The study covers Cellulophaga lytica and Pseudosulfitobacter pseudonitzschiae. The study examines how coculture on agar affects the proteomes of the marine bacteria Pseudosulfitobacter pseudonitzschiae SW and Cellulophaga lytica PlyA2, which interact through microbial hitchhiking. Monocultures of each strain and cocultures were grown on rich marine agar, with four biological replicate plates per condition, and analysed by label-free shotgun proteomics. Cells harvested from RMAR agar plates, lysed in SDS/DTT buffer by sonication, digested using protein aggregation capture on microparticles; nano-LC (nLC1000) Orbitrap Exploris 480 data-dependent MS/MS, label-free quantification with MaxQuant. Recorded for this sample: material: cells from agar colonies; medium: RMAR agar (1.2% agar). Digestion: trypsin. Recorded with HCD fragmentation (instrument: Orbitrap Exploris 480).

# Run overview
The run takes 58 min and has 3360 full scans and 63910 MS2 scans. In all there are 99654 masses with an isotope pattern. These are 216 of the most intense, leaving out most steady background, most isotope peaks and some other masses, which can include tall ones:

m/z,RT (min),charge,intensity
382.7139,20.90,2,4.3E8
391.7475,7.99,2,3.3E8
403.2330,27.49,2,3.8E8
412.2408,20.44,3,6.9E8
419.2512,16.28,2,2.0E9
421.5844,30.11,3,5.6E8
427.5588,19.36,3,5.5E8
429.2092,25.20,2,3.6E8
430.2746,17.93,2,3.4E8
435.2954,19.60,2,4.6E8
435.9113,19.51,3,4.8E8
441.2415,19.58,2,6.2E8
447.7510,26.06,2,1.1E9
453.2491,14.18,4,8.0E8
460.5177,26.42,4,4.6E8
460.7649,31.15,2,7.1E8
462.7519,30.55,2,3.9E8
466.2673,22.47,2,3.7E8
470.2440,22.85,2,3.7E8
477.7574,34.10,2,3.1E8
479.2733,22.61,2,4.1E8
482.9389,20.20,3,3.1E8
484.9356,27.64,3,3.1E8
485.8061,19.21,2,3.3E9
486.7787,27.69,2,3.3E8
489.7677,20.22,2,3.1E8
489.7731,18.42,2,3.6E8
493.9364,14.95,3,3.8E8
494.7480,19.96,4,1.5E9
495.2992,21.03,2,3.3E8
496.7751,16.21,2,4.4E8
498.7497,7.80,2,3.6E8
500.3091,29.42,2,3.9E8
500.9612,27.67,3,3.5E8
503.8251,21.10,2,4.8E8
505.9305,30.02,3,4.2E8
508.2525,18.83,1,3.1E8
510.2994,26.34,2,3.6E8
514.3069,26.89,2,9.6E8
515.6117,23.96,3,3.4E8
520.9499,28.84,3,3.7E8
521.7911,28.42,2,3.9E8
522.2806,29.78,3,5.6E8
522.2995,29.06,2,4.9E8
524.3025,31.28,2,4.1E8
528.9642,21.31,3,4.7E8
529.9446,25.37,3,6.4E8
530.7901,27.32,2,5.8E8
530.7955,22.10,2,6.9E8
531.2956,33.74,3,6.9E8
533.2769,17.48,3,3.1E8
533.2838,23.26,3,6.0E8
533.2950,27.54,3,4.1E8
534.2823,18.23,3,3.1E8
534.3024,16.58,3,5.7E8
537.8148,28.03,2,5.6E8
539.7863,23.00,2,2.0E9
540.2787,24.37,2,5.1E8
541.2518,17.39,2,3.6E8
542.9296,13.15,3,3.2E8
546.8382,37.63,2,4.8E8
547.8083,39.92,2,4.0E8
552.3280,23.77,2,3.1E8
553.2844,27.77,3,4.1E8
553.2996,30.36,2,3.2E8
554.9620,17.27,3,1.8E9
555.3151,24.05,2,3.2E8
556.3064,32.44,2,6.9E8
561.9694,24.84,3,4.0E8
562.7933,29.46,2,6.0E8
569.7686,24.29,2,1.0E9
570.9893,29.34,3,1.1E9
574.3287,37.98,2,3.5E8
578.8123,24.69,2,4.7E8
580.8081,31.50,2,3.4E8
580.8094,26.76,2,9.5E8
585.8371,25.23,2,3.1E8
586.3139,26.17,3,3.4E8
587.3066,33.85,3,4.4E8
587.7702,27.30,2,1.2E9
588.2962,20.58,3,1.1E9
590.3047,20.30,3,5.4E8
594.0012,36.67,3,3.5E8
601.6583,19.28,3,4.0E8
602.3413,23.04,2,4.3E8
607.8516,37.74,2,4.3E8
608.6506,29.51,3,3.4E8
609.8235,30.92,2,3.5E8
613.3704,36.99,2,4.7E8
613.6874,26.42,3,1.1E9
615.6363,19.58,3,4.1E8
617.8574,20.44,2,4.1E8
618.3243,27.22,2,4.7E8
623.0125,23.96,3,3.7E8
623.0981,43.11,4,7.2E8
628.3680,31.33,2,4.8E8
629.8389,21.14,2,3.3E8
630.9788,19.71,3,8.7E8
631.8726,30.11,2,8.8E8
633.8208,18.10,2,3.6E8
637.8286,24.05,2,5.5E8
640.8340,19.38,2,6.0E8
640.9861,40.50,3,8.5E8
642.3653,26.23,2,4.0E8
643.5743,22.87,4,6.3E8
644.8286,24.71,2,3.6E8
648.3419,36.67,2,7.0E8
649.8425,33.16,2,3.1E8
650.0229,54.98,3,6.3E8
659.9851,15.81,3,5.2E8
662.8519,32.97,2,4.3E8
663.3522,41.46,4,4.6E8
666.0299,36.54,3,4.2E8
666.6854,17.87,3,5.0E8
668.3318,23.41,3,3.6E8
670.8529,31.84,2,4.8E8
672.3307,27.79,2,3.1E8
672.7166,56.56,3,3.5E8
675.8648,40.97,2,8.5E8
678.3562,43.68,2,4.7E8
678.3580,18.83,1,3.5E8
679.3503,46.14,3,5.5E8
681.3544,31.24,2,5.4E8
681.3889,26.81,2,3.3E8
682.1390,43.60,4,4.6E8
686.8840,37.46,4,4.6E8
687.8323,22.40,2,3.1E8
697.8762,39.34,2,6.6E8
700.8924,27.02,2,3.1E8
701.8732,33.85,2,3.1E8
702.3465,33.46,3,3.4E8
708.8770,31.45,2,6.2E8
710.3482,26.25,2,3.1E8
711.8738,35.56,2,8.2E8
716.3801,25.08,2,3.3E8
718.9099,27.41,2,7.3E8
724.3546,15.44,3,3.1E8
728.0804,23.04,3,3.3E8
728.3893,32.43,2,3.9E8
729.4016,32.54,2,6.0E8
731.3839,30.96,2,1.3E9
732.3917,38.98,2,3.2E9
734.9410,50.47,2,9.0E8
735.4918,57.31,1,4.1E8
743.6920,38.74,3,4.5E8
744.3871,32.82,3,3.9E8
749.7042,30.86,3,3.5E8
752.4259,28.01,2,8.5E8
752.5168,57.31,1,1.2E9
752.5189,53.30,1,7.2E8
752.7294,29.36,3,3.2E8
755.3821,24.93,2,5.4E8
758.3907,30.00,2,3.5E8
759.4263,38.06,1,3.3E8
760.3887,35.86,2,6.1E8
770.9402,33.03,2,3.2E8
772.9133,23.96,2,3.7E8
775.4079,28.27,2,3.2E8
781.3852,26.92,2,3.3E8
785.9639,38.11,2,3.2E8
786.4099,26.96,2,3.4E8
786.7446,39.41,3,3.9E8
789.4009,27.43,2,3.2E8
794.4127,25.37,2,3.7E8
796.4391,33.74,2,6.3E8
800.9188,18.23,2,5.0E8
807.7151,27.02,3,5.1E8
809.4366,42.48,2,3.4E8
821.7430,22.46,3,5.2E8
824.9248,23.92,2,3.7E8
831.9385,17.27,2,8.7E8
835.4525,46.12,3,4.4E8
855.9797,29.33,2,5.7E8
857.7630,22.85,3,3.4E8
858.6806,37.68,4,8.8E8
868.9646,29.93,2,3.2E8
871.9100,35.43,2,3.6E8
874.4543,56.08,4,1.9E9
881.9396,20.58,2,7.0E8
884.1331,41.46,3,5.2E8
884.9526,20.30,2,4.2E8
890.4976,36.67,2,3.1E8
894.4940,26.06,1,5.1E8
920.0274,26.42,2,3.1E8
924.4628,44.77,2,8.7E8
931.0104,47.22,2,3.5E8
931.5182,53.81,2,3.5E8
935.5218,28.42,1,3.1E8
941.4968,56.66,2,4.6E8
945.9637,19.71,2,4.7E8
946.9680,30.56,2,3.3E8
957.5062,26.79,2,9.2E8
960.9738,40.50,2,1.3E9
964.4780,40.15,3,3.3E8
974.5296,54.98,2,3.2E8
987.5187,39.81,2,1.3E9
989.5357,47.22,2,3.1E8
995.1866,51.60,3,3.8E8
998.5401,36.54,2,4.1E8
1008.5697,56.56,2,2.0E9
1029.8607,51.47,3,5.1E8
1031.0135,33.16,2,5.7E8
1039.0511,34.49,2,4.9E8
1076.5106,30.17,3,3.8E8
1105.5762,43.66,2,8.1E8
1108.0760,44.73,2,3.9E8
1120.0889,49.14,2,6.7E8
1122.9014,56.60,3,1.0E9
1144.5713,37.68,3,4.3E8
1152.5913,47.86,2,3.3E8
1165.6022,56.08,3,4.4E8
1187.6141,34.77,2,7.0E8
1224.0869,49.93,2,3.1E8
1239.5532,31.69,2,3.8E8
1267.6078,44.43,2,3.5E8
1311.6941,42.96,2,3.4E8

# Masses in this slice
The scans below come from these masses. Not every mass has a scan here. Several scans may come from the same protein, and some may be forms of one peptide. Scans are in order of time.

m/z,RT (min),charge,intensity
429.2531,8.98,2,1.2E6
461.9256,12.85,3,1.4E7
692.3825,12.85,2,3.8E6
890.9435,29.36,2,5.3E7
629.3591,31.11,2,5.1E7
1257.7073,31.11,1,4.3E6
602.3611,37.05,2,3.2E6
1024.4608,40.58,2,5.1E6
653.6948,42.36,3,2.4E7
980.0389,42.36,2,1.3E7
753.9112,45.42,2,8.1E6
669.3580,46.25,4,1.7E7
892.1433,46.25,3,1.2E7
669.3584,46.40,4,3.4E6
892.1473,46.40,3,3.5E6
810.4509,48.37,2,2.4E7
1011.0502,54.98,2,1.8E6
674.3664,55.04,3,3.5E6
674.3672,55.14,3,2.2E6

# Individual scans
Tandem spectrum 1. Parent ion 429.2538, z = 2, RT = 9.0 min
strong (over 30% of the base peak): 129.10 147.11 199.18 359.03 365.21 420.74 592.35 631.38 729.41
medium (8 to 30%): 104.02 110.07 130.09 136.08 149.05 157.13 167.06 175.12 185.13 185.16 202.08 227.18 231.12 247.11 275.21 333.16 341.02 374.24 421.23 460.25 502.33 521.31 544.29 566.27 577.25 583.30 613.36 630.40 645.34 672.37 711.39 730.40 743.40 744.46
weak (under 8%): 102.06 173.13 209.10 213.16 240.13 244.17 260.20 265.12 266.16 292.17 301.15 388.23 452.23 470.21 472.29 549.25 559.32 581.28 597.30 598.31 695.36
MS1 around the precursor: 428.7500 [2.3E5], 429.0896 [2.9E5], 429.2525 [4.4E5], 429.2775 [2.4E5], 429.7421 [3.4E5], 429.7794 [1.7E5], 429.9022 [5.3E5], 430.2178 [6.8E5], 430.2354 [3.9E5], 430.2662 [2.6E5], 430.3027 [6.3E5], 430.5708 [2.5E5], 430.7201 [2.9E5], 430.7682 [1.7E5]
Peak annotations:
147.11	y_1 +K
260.20	y_2 +L
374.24	y_3 +N
521.31	y_4 +F
592.35	y_5 +A
729.41	y_6 +H
365.21	y_6(2+)
266.16	b_2 +KH
598.31	b_5 +AFN
711.39	b_6 +L
129.10	y_1-18
130.09	y_1-17
581.28	b_5-17
420.74	p-17(2+)
333.16	AFN internal
110.07	imm(H)
Sequence: KHAFNLK, probability 99%

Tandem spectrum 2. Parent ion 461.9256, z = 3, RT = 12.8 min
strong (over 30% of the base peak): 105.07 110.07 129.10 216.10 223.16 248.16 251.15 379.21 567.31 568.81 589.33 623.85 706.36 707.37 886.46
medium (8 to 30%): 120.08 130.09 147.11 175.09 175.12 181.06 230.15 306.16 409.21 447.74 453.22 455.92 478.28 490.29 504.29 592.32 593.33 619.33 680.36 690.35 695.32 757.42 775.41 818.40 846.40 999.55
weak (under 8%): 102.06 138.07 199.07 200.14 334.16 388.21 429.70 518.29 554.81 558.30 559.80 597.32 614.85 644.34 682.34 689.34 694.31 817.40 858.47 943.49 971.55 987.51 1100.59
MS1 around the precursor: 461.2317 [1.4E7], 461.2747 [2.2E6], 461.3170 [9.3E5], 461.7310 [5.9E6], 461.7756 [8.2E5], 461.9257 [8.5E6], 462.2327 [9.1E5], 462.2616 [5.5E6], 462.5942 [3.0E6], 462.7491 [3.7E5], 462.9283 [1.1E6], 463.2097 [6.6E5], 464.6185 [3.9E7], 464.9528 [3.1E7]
Peak annotations:
147.11	y_1 +K
248.16	y_2 +T
490.29	y_4 +LE
619.33	y_5 +E
567.31	y_10(2+)
623.85	y_11(2+) +L
251.15	b_2 +HL
447.74	b_8(2+)
504.29	b_9(2+) +L
568.81	b_10(2+) +E
129.10	y_1-18
130.09	y_1-17
230.15	y_2-18
858.47	y_7-18
558.30	y_10-18(2+)
614.85	y_11-18(2+)
559.80	b_10-18(2+)
223.16	a_2
455.92	p-18(3+)
102.06	imm(E)
110.07	imm(H)
Sequence: HLSAVRTELETK, probability 99%
Probably co-isolated: SQNNVGFR (2+, m/z 461.23): y_1 175.12, b_2 216.10, y_3 379.21, y_4 478.28, y_5 592.32, y_6 706.36

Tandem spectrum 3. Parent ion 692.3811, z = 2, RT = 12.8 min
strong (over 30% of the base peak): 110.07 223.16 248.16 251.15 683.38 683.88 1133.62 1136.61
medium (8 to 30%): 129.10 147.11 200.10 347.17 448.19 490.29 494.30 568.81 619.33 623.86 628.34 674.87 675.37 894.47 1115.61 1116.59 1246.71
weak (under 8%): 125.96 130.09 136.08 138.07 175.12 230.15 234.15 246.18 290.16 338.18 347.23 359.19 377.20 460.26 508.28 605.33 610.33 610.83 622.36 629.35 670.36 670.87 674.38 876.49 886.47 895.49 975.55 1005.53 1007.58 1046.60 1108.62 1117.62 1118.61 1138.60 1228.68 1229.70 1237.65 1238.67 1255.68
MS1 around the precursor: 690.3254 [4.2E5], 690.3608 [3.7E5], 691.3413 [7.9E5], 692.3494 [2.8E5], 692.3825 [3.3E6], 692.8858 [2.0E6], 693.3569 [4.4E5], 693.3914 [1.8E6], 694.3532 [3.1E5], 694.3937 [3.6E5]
The same neutral mass as scan 2, at another charge and at about the same time. Recurring here: scan 2's b_2, b_10(2+), y_1, y_2, y_4, y_5 and y_11(2+).
Peak annotations:
147.11	y_1 +K
248.16	y_2 +T
377.20	y_3 +E
490.29	y_4 +L
619.33	y_5 +E
876.49	y_7 +RT
975.55	y_8 +V
1046.60	y_9 +A
1133.62	y_10 +S
1246.71	y_11 +L
623.86	y_11(2+)
251.15	b_2 +HL
338.18	b_3 +S
508.28	b_5 +AV
894.47	b_8 +RTE
1007.58	b_9 +L
1136.61	b_10 +E
568.81	b_10(2+)
1237.65	b_11 +T
129.10	y_1-18
130.09	y_1-17
230.15	y_2-18
359.19	y_3-18
1115.61	y_10-18
1116.59	y_10-17
1228.68	y_11-18
1118.61	b_10-18
610.33	b_11-18(2+)
223.16	a_2
683.38	p-18(2+)
683.88	p-17(2+)
110.07	imm(H)
610.83	b_11-18(2+) M+1
Sequence: HLSAVRTELETK, probability 90%

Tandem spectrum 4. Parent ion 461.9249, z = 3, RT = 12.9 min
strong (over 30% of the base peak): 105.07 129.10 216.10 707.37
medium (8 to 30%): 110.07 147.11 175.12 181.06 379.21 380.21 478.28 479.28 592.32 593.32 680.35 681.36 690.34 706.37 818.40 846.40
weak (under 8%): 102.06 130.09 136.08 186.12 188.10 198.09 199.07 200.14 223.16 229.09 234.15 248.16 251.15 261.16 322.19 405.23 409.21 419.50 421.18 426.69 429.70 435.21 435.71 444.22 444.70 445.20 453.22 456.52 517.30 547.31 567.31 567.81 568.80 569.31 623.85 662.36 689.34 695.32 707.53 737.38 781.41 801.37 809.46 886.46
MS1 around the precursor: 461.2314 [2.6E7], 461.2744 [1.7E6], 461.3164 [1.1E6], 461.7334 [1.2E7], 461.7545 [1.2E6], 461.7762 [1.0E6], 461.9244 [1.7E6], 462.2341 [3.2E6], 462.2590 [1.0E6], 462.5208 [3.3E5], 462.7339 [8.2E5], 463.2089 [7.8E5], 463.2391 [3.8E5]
The same precursor as scan 2 and at about the same time. Shared peaks include scan 2's b_2, b_10(2+), y_1, y_2, y_10(2+) and y_11(2+).
Peak annotations:
147.11	y_1 +K
248.16	y_2 +T
567.31	y_10(2+)
623.85	y_11(2+) +L
251.15	b_2 +HL
409.21	b_4 +SA
568.80	b_10(2+)
129.10	y_1-18
130.09	y_1-17
479.28	y_8-18(2+)
223.16	a_2
102.06	imm(E)
110.07	imm(H)
569.31	b_10(2+) M+1
Sequence: HLSAVRTELETK, probability 90%
Probably co-isolated: SQNNVGFR (2+, m/z 461.23): y_1 175.12, b_2 216.10, y_2 322.19, y_3 379.21, y_4 478.28, y_5 592.32, y_6 706.37

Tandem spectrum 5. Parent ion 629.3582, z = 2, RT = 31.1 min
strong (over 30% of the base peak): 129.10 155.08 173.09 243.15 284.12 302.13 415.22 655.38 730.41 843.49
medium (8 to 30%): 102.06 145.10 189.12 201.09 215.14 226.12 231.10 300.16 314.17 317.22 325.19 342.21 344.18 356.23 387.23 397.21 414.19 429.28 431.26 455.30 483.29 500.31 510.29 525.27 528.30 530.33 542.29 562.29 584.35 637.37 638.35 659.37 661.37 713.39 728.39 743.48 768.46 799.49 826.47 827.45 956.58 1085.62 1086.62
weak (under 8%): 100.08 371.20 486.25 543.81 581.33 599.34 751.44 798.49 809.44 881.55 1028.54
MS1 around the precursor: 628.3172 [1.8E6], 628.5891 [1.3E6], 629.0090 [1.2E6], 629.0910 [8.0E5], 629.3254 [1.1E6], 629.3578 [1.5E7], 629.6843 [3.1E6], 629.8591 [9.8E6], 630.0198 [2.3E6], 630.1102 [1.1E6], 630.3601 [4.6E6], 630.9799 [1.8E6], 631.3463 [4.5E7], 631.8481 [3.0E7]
Peak annotations:
189.12	y_2 +LG
317.22	y_3 +K
431.26	y_4 +N
530.33	y_5 +V
659.37	y_6 +E
730.41	y_7 +A
843.49	y_8 +I
956.58	y_9 +L
1085.62	y_10 +E
173.09	b_2 +AT
302.13	b_3 +E
415.22	b_4 +L
528.30	b_5 +I
599.34	b_6 +A
728.39	b_7 +E
827.45	b_8 +V
713.39	y_7-17
826.47	y_8-17
155.08	b_2-18
284.12	b_3-18
397.21	b_4-18
510.29	b_5-18
581.33	b_6-18
809.44	b_8-18
145.10	a_2
387.23	a_4
500.31	a_5
201.09	AE internal
231.10	TE internal
243.15	NK internal
300.16	AEV internal
314.17	IAE internal
342.21	VNK internal
344.18	TEL internal
455.30	VNKL internal
102.06	imm(E)
Sequence: ATELIAEVNKLG, probability 99%

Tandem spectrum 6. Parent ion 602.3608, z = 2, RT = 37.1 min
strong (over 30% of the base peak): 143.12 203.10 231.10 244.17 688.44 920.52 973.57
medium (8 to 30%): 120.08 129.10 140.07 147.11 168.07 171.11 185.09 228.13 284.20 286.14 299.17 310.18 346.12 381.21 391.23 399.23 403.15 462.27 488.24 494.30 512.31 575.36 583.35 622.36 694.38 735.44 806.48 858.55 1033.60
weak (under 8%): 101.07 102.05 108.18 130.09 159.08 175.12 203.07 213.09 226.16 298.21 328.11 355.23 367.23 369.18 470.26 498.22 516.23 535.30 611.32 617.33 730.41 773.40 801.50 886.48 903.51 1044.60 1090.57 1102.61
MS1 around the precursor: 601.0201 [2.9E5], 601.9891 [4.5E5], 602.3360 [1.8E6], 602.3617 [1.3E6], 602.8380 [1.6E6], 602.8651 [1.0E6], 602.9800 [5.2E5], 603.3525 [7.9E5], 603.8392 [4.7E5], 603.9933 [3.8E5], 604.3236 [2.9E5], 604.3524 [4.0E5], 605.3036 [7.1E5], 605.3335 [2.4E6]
Peak annotations:
147.11	y_1 +K
310.18	y_2 +Y
381.21	y_3 +A
494.30	y_4 +L
622.36	y_5 +Q
735.44	y_6 +L
806.48	y_7 +A
920.52	y_8 +N
1033.60	y_9 +I
171.11	b_2 +GI
284.20	b_3 +I
129.10	y_1-18
130.09	y_1-17
143.12	a_2
299.17	INA internal
355.23	LQL internal
101.07	imm(Q)
Sequence: GIINALQLAYK, probability 99%
Probably co-isolated: TEDGLLIAFPK (2+, m/z 602.34): b_2 231.10, y_2 244.17, y_3 391.23, b_4 403.15, y_4 462.27, b_5 516.23, y_5 575.36, y_6 688.44, y_8 858.55, y_9 973.57, y_10 1102.61

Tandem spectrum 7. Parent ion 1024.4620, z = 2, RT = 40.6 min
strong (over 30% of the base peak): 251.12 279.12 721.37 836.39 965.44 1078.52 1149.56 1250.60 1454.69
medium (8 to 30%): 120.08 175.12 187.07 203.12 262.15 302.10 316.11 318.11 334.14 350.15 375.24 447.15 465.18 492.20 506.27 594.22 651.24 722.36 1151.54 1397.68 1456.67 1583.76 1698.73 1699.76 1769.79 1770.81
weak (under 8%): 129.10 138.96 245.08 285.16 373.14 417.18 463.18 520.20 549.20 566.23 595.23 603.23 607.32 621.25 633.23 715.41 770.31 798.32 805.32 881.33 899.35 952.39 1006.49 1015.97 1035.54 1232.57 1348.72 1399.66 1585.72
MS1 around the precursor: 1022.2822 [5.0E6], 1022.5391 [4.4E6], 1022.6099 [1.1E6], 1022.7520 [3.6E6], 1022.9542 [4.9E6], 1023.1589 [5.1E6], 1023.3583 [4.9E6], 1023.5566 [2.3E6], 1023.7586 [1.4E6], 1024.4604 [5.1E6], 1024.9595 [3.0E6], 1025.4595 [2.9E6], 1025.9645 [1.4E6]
Peak annotations:
175.12	y_1 +R
262.15	y_2 +S
375.24	y_3 +L
506.27	y_4 +M
607.32	y_5 +T
721.37	y_6 +N
836.39	y_7 +D
965.44	y_8 +E
1078.52	y_9 +L
1149.56	y_10 +A
1250.60	y_11 +T
1397.68	y_12 +F
1454.69	y_13 +G
1583.76	y_14 +E
1769.79	y_16 +AD
279.12	b_2 +FM
350.15	b_3 +A
465.18	b_4 +D
594.22	b_5 +E
651.24	b_6 +G
798.32	b_7 +F
899.35	b_8 +T
633.23	b_6-18
952.39	b_9-18
251.12	a_2
566.23	a_5
187.07	AD internal
245.08	DE internal
302.10	DEG internal
316.11	ADE internal
318.11	MAD internal
334.14	EGF internal
373.14	ADEG internal
447.15	MADE internal
120.08	imm(F)
1770.81	y_16 M+1
Sequence: FMADEGFTALEDNTMLSR, probability 99%

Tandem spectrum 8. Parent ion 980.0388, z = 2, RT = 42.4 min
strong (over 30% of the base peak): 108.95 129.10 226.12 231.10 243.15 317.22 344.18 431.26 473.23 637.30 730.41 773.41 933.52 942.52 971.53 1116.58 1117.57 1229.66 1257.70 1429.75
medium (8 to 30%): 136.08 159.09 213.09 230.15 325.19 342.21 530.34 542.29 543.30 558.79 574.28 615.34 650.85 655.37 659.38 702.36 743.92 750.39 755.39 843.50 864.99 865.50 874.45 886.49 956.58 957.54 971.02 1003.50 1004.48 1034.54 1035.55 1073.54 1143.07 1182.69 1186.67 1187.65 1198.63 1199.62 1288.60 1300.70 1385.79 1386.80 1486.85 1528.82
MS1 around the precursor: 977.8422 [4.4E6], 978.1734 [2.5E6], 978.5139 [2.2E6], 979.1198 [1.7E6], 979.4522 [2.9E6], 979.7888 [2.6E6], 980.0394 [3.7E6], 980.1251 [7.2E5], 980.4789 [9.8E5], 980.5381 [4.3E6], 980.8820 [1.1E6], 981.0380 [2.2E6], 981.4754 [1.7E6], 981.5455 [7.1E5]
Against scan 5, the neutral mass is about 701.36 Da heavier. The peaks in common include scan 5's y_3, y_4, y_5, y_6, y_7, y_8 and y_9. Shifted by that mass: that scan's b_2 to 874.45 (b_8 here), b_3 to 1003.50 (b_9 here), b_4 to 1116.58 (b_10 here), b_5 to 1229.66 (b_11 here), b_6 to 1300.70 (b_12 here).
Peak annotations:
317.22	y_3 +KLG
431.26	y_4 +N
530.34	y_5 +V
659.38	y_6 +E
730.41	y_7 +A
843.50	y_8 +I
956.58	y_9 +L
1186.67	y_11 +TE
1257.70	y_12 +A
1385.79	y_13 +K
1486.85	y_14 +T
743.92	y_14(2+)
864.99	y_16(2+) +LE
231.10	b_2 +TE
344.18	b_3 +L
473.23	b_4 +E
574.28	b_5 +T
702.36	b_6 +K
773.41	b_7 +A
874.45	b_8 +T
1003.50	b_9 +E
1116.58	b_10 +L
558.79	b_10(2+)
1229.66	b_11 +I
615.34	b_11(2+)
1300.70	b_12 +A
650.85	b_12(2+)
1429.75	b_13 +E
1528.82	b_14 +V
942.52	b_17(2+) +NKL
213.09	b_2-18
755.39	b_7-18
933.52	b_17-18(2+)
971.02	p-18(2+)
971.53	p-17(2+)
230.15	TK internal
243.15	NK internal
342.21	VNK internal
1386.80	y_13 M+1
Sequence: TELETKATELIAEVNKLG, probability 99%

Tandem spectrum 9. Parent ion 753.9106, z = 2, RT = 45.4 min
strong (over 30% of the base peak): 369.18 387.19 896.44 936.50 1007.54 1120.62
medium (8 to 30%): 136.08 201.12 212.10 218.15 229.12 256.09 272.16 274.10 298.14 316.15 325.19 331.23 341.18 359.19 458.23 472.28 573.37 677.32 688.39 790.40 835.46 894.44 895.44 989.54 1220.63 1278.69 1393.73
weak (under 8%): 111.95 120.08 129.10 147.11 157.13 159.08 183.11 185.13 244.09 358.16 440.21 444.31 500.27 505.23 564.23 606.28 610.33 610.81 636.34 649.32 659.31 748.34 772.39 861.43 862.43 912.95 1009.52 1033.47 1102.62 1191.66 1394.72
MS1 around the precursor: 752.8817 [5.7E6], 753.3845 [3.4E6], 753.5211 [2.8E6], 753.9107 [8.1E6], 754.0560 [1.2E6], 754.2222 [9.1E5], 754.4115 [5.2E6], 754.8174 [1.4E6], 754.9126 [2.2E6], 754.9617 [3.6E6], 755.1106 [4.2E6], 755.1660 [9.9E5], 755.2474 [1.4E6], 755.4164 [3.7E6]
Peak annotations:
147.11	y_1 +K
218.15	y_2 +A
331.23	y_3 +I
444.31	y_4 +L
573.37	y_5 +E
688.39	y_6 +D
835.46	y_7 +F
936.50	y_8 +T
1007.54	y_9 +A
1120.62	y_10 +I
1191.66	y_11 +A
1278.69	y_12 +S
1393.73	y_13 +D
229.12	b_2 +ID
316.15	b_3 +S
387.19	b_4 +A
500.27	b_5 +I
129.10	y_1-18
989.54	y_9-18
1102.62	y_10-18
298.14	b_3-18
369.18	b_4-18
201.12	a_2
359.19	a_4
472.28	a_5
157.13	AI-28 internal
159.08	SA internal
185.13	AI internal
256.09	DSA-18 internal
272.16	SAI internal
274.10	DSA internal
358.16	DEL internal
120.08	imm(F)
Sequence: IDSAIATFDELIAK, probability 99%

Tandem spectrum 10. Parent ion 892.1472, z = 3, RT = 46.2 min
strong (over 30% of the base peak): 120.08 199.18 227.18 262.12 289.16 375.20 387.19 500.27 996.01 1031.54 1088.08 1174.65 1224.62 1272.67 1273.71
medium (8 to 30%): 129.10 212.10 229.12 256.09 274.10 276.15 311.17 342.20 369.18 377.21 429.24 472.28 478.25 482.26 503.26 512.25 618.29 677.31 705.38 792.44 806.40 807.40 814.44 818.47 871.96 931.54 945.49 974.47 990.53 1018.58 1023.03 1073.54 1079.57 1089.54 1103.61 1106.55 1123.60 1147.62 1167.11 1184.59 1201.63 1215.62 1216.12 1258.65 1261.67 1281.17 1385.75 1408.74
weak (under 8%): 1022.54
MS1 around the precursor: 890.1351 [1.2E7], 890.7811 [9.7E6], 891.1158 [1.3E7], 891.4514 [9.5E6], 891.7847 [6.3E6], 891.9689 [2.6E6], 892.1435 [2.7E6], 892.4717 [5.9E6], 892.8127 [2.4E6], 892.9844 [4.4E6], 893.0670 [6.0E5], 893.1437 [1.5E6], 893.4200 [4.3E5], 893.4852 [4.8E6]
Peak annotations:
289.16	y_2 +NR
503.26	y_4 +VD
618.29	y_5 +D
974.47	y_8 +NNK
1073.54	y_9 +V
1201.63	y_10 +K
1272.67	y_11 +A
1385.75	y_12 +I
814.44	y_14(2+) +EL
871.96	y_15(2+) +D
945.49	y_16(2+) +F
996.01	y_17(2+) +T
1031.54	y_18(2+) +A
1088.08	y_19(2+) +I
1123.60	y_20(2+) +A
1167.11	y_21(2+) +S
1224.62	y_22(2+) +D
1281.17	y_23(2+) +I
227.18	b_2 +II
342.20	b_3 +D
429.24	b_4 +S
500.27	b_5 +A
1184.59	y_10-17
1022.54	y_18-18(2+)
1023.03	y_18-17(2+)
1079.57	y_19-17(2+)
1215.62	y_22-18(2+)
1216.12	y_22-17(2+)
482.26	b_5-18
792.44	b_15-18(2+)
199.18	a_2
229.12	ID internal
256.09	DSA-18 internal
274.10	DSA internal
387.19	IDSA internal
120.08	imm(F)
Sequence: IIDSAIATFDELIAKVNNKDVDNR, probability 90%

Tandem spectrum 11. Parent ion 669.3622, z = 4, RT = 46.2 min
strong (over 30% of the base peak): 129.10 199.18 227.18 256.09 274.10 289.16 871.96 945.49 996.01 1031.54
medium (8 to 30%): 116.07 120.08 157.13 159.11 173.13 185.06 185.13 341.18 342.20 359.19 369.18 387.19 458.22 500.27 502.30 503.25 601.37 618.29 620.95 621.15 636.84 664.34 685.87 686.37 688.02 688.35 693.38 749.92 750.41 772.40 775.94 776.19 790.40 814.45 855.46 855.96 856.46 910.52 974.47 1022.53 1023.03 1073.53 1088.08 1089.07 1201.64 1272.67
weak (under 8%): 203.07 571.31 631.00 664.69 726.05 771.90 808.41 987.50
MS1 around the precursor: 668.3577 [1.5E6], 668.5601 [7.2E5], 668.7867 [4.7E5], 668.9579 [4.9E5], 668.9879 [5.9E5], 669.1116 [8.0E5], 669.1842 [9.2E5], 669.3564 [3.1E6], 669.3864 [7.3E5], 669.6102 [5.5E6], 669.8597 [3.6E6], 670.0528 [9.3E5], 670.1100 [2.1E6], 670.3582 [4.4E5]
The same neutral mass as scan 10, at another charge and at about the same time. Recurring here: that scan's y_10, y_11, y_14(2+), y_15(2+), y_16(2+), y_17(2+), y_18(2+) and y_19(2+).
Peak annotations:
289.16	y_2 +NR
503.25	y_4 +VD
618.29	y_5 +D
974.47	y_8 +NNK
1073.53	y_9 +V
1201.64	y_10 +K
1272.67	y_11 +A
636.84	y_11(2+)
693.38	y_12(2+) +I
749.92	y_13(2+) +L
814.45	y_14(2+) +E
871.96	y_15(2+) +D
945.49	y_16(2+) +F
996.01	y_17(2+) +T
664.34	y_17(3+)
1031.54	y_18(2+) +A
688.02	y_18(3+)
1088.08	y_19(2+) +I
227.18	b_2 +II
342.20	b_3 +D
500.27	b_5 +SA
987.50	y_17-17(2+)
1022.53	y_18-18(2+)
1023.03	y_18-17(2+)
199.18	a_2
157.13	AI-28 internal
185.06	DS-18 internal
185.13	AI internal
203.07	DS internal
256.09	DSA-18 internal
274.10	DSA internal
387.19	IDSA internal
458.22	KDVD internal
120.08	imm(F)
688.35	y_18(3+) M+1
750.41	y_13(2+) M+1
Sequence: IIDSAIATFDELIAKVNNKDVDNR, probability 90%

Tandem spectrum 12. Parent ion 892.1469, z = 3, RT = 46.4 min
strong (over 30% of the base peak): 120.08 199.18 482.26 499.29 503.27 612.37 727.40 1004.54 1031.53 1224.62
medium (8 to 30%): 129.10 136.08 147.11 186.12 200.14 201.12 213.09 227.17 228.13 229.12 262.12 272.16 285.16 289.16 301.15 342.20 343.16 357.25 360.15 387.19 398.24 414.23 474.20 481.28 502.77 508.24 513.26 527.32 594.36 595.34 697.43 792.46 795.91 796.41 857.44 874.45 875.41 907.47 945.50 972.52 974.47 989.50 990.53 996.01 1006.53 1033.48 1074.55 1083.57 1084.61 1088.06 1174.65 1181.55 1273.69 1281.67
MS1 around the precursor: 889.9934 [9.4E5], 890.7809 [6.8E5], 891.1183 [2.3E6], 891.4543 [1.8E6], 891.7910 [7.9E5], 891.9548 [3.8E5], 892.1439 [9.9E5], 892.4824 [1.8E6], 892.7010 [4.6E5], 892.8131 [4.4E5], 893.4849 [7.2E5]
The same neutral mass as scan 11, at another charge and at about the same time. Shared peaks include scan 11's b_2, b_3, y_2, y_8, y_16(2+), y_17(2+) and y_18(2+).
Peak annotations:
289.16	y_2 +NR
974.47	y_8
945.50	y_16(2+)
996.01	y_17(2+) +T
1031.53	y_18(2+) +A
1088.06	y_19(2+) +I
1224.62	y_22(2+) +DSA
227.17	b_2 +II
342.20	b_3 +D
482.26	b_5-18
595.34	b_6-18
199.18	a_2
272.16	SAI internal
387.19	IDSA internal
120.08	imm(F)
Sequence: IIDSAIATFDELIAKVNNKDVDNR, probability 90%

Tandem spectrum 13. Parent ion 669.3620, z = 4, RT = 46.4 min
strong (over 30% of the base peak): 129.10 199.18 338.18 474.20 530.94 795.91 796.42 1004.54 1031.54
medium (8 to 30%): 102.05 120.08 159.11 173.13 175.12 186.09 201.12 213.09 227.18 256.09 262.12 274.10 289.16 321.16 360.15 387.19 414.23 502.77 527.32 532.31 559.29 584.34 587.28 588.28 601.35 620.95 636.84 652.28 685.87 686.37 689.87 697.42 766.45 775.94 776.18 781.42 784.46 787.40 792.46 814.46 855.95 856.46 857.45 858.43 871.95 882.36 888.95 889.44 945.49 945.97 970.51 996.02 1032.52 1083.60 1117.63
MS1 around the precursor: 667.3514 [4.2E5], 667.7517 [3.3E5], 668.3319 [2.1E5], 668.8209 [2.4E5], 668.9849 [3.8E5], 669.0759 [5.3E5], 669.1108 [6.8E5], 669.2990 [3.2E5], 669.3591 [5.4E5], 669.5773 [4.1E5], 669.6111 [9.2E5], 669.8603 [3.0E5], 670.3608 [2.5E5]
The same neutral mass as scan 12, at another charge and at about the same time. Recurring here: scan 12's b_2, y_2, y_16(2+), y_17(2+) and y_18(2+).
Peak annotations:
175.12	y_1 +R
289.16	y_2 +N
636.84	y_11(2+)
814.46	y_14(2+) +ELI
871.95	y_15(2+) +D
945.49	y_16(2+) +F
996.02	y_17(2+) +T
1031.54	y_18(2+) +A
227.18	b_2 +II
686.37	b_19(3+)
199.18	a_2
256.09	DSA-18 internal
274.10	DSA internal
387.19	IDSA internal
102.05	imm(E)
120.08	imm(F)
Sequence: IIDSAIATFDELIAKVNNKDVDNR, probability 90%

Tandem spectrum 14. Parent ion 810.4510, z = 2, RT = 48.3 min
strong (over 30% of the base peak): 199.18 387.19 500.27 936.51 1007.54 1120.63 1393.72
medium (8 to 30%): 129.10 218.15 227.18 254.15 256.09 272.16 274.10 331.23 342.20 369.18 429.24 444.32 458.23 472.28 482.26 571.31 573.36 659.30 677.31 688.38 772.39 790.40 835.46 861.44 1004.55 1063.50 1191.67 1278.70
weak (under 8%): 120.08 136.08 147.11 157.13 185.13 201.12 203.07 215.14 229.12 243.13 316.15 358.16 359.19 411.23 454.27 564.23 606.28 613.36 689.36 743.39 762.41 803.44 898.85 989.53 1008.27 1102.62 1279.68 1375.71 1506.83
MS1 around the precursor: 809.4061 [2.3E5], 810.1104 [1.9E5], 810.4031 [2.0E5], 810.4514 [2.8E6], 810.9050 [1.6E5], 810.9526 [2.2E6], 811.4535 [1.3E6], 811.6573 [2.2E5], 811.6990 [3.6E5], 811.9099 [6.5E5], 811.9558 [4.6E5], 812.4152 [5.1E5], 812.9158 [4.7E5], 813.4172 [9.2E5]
Compared with scan 9, this peptide measures about 113.08 Da heavier. Recurring here: scan 9's y_5, y_7, y_8, y_9, y_10, y_11, y_12 and y_13. Shifted by that mass: scan 9's b_2 to 342.20 (b_3 here), b_3 to 429.24 (b_4 here), b_4 to 500.27 (b_5 here), b_5 to 613.36 (b_6 here).
Peak annotations:
147.11	y_1 +K
218.15	y_2 +A
331.23	y_3 +I
444.32	y_4 +L
573.36	y_5 +E
835.46	y_7 +FD
936.51	y_8 +T
1007.54	y_9 +A
1120.63	y_10 +I
1191.67	y_11 +A
1278.70	y_12 +S
1393.72	y_13 +D
227.18	b_2 +II
342.20	b_3 +D
429.24	b_4 +S
500.27	b_5 +A
613.36	b_6 +I
129.10	y_1-18
201.12	y_2-17
989.53	y_9-18
1102.62	y_10-18
1375.71	y_13-18
411.23	b_4-18
482.26	b_5-18
199.18	a_2
472.28	a_5
157.13	AI-28 internal
185.13	AI internal
203.07	DS internal
215.14	EL-28 internal
229.12	ID internal
243.13	EL internal
254.15	SAI-18 internal
256.09	DSA-18 internal
272.16	SAI internal
274.10	DSA internal
316.15	IDS internal
358.16	DEL internal
387.19	IDSA internal
120.08	imm(F)
Sequence: IIDSAIATFDELIAK, probability 99%

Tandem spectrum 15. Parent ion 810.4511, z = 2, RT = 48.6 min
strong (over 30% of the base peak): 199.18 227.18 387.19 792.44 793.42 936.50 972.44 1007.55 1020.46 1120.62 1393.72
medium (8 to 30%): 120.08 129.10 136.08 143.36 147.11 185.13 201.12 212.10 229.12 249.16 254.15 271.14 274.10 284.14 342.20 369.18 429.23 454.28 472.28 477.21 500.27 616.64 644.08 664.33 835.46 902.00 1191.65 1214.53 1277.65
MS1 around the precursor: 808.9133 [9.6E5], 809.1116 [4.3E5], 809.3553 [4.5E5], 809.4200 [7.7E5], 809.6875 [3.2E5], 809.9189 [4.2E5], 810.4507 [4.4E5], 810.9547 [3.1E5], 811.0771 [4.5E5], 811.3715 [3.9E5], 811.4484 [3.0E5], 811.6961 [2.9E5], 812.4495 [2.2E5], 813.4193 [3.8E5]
The same precursor as scan 14 and at about the same time. Shared peaks include scan 14's b_5, y_1, y_7, y_8, y_9, y_10, y_11 and y_13.
Peak annotations:
147.11	y_1 +K
835.46	y_7
936.50	y_8 +T
1007.55	y_9 +A
1120.62	y_10 +I
1191.65	y_11 +A
1393.72	y_13 +DS
227.18	b_2 +II
342.20	b_3 +D
429.23	b_4 +S
500.27	b_5 +A
129.10	y_1-18
201.12	y_2-17
199.18	a_2
472.28	a_5
185.13	AI internal
229.12	ID internal
274.10	DSA internal
387.19	IDSA internal
120.08	imm(F)
Sequence: IIDSAIATFDELIAK, probability 99%

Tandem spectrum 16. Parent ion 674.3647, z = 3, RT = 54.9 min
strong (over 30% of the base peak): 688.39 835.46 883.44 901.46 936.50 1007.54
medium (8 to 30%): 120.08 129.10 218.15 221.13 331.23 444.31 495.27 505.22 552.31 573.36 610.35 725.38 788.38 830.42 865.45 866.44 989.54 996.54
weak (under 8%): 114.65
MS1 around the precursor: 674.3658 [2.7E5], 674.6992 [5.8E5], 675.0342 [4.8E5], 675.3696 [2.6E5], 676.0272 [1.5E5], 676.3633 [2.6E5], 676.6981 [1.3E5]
Relative to scan 15, this peptide measures about 401.18 Da heavier. Recurring here: that scan's y_7, y_8 and y_9. Shifted by that mass: that scan's b_4 to 830.42 (b_8 here), b_5 to 901.46 (b_9 here).
Peak annotations:
218.15	y_2 +AK
331.23	y_3 +I
444.31	y_4 +L
573.36	y_5 +E
688.39	y_6 +D
835.46	y_7 +F
936.50	y_8 +T
1007.54	y_9 +A
830.42	b_8
901.46	b_9 +A
129.10	y_1-18
989.54	y_9-18
495.27	y_9-18(2+)
552.31	y_10-17(2+)
610.35	b_6-18
725.38	b_7-18
883.44	b_9-18
996.54	b_10-18
120.08	imm(F)
Sequence: EGSKIIDSAIATFDELIAK, probability 99%

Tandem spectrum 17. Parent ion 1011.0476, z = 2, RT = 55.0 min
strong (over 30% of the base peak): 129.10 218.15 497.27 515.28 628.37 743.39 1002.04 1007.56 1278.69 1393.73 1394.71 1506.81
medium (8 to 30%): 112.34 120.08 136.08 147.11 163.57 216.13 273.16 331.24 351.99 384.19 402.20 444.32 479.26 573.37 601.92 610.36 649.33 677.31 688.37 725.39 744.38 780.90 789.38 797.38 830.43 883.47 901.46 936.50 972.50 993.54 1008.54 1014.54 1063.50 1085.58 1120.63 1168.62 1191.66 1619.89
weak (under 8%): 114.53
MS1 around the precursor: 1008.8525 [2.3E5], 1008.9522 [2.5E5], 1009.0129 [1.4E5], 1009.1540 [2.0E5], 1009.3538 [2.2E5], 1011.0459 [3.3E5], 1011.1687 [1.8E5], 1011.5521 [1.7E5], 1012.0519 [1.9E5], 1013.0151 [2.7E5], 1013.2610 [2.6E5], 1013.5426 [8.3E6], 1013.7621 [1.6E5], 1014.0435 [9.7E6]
The same neutral mass as scan 16, at another charge and at about the same time. Recurring here: that scan's b_8, b_9, y_2, y_3, y_4, y_5 and y_8.
Peak annotations:
147.11	y_1 +K
218.15	y_2 +A
331.24	y_3 +I
444.32	y_4 +L
573.37	y_5 +E
936.50	y_8 +TFD
1120.63	y_10 +IA
1191.66	y_11 +A
1278.69	y_12 +S
1393.73	y_13 +D
1506.81	y_14 +I
1619.89	y_15 +I
402.20	b_4
515.28	b_5 +I
628.37	b_6 +I
743.39	b_7 +D
830.43	b_8 +S
901.46	b_9 +A
1014.54	b_10 +I
1085.58	b_11 +A
789.38	b_15(2+)
129.10	y_1-18
384.19	b_4-18
497.27	b_5-18
610.36	b_6-18
725.39	b_7-18
1168.62	b_12-18
1002.04	p-18(2+)
216.13	SK internal
273.16	GSK internal
120.08	imm(F)
Sequence: EGSKIIDSAIATFDELIAK, probability 99%

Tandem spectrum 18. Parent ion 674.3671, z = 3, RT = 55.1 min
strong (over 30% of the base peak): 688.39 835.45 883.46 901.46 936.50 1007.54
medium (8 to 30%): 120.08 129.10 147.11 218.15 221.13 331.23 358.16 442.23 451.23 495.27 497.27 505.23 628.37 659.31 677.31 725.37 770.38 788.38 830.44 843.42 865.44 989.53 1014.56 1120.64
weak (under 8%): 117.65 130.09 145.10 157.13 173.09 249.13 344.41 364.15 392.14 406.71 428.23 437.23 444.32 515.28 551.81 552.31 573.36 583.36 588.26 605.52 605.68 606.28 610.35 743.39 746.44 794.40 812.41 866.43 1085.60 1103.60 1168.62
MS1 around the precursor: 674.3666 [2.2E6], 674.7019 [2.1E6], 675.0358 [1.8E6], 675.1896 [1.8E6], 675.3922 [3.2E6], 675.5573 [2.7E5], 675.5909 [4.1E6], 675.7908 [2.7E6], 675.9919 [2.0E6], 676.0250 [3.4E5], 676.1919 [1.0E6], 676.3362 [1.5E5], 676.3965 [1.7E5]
Same neutral mass as scan 17, in a different charge state and at about the same time. Shared peaks include that scan's b_10, y_1, y_2, y_3, y_4, y_5, y_8 and y_10.
Peak annotations:
147.11	y_1 +K
218.15	y_2 +A
331.23	y_3 +I
444.32	y_4 +L
573.36	y_5 +E
688.39	y_6 +D
835.45	y_7 +F
936.50	y_8 +T
1007.54	y_9 +A
1120.64	y_10 +I
515.28	b_5
628.37	b_6 +I
743.39	b_7 +D
830.44	b_8 +S
901.46	b_9 +A
451.23	b_9(2+)
1014.56	b_10 +I
129.10	y_1-18
130.09	y_1-17
989.53	y_9-18
495.27	y_9-18(2+)
1103.60	y_10-17
551.81	y_10-18(2+)
552.31	y_10-17(2+)
497.27	b_5-18
610.35	b_6-18
725.37	b_7-18
812.41	b_8-18
406.71	b_8-18(2+)
883.46	b_9-18
442.23	b_9-18(2+)
1168.62	b_12-18
145.10	AT-28 internal
173.09	AT internal
358.16	DEL internal
364.15	TFD internal
392.14	FDE internal
505.23	FDEL internal
120.08	imm(F)
Sequence: EGSKIIDSAIATFDELIAK, probability 99%

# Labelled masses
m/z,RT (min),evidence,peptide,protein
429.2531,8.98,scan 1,KHAFNLK,Xylose isomerase domain-containing protein TIM barrel (F0RAT7)
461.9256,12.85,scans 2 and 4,HLSAVRTELETK,Uncharacterized protein (F0RA16)
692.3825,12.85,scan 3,HLSAVRTELETK,Uncharacterized protein (F0RA16)
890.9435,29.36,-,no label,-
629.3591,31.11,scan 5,ATELIAEVNKLG,Uncharacterized protein (F0RA16)
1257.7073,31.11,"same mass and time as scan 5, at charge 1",ATELIAEVNKLG,Uncharacterized protein (F0RA16)
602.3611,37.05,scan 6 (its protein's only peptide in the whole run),GIINALQLAYK,Glycosyl transferase family 2 (F0RAY3) (rests on one peptide)
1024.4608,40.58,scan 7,FMADEGFTALEDNTMLSR,Xylose isomerase domain-containing protein TIM barrel (F0RAT7)
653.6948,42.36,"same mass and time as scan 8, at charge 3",TELETKATELIAEVNKLG,Uncharacterized protein (F0RA16)
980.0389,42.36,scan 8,TELETKATELIAEVNKLG,Uncharacterized protein (F0RA16)
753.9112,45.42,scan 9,IDSAIATFDELIAK,Uncharacterized protein (F0RA16)
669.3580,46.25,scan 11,IIDSAIATFDELIAKVNNKDVDNR,Uncharacterized protein (F0RA16)
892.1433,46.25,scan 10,IIDSAIATFDELIAKVNNKDVDNR,Uncharacterized protein (F0RA16)
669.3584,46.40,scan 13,IIDSAIATFDELIAKVNNKDVDNR,Uncharacterized protein (F0RA16)
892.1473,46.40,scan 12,IIDSAIATFDELIAKVNNKDVDNR,Uncharacterized protein (F0RA16)
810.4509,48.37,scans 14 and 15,IIDSAIATFDELIAK,Uncharacterized protein (F0RA16)
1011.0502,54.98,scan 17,EGSKIIDSAIATFDELIAK,Uncharacterized protein (F0RA16)
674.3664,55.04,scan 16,EGSKIIDSAIATFDELIAK,Uncharacterized protein (F0RA16)
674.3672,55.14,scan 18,EGSKIIDSAIATFDELIAK,Uncharacterized protein (F0RA16)

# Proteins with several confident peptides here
- Scans 1 and 7: 2 peptides of Xylose isomerase domain-containing protein TIM barrel (Celly_1669, F0RAT7). These scans cover residues 34-40 and 61-78 of its 305 residues.
- Scans 2, 3, 4, 5, 8, 9, 10, 11, 12, 13, 14, 15, 16, 17 and 18: 7 peptides of Uncharacterized protein (Celly_0510, F0RA16). These scans cover residues 36-63 and 66-89 of its 89 residues.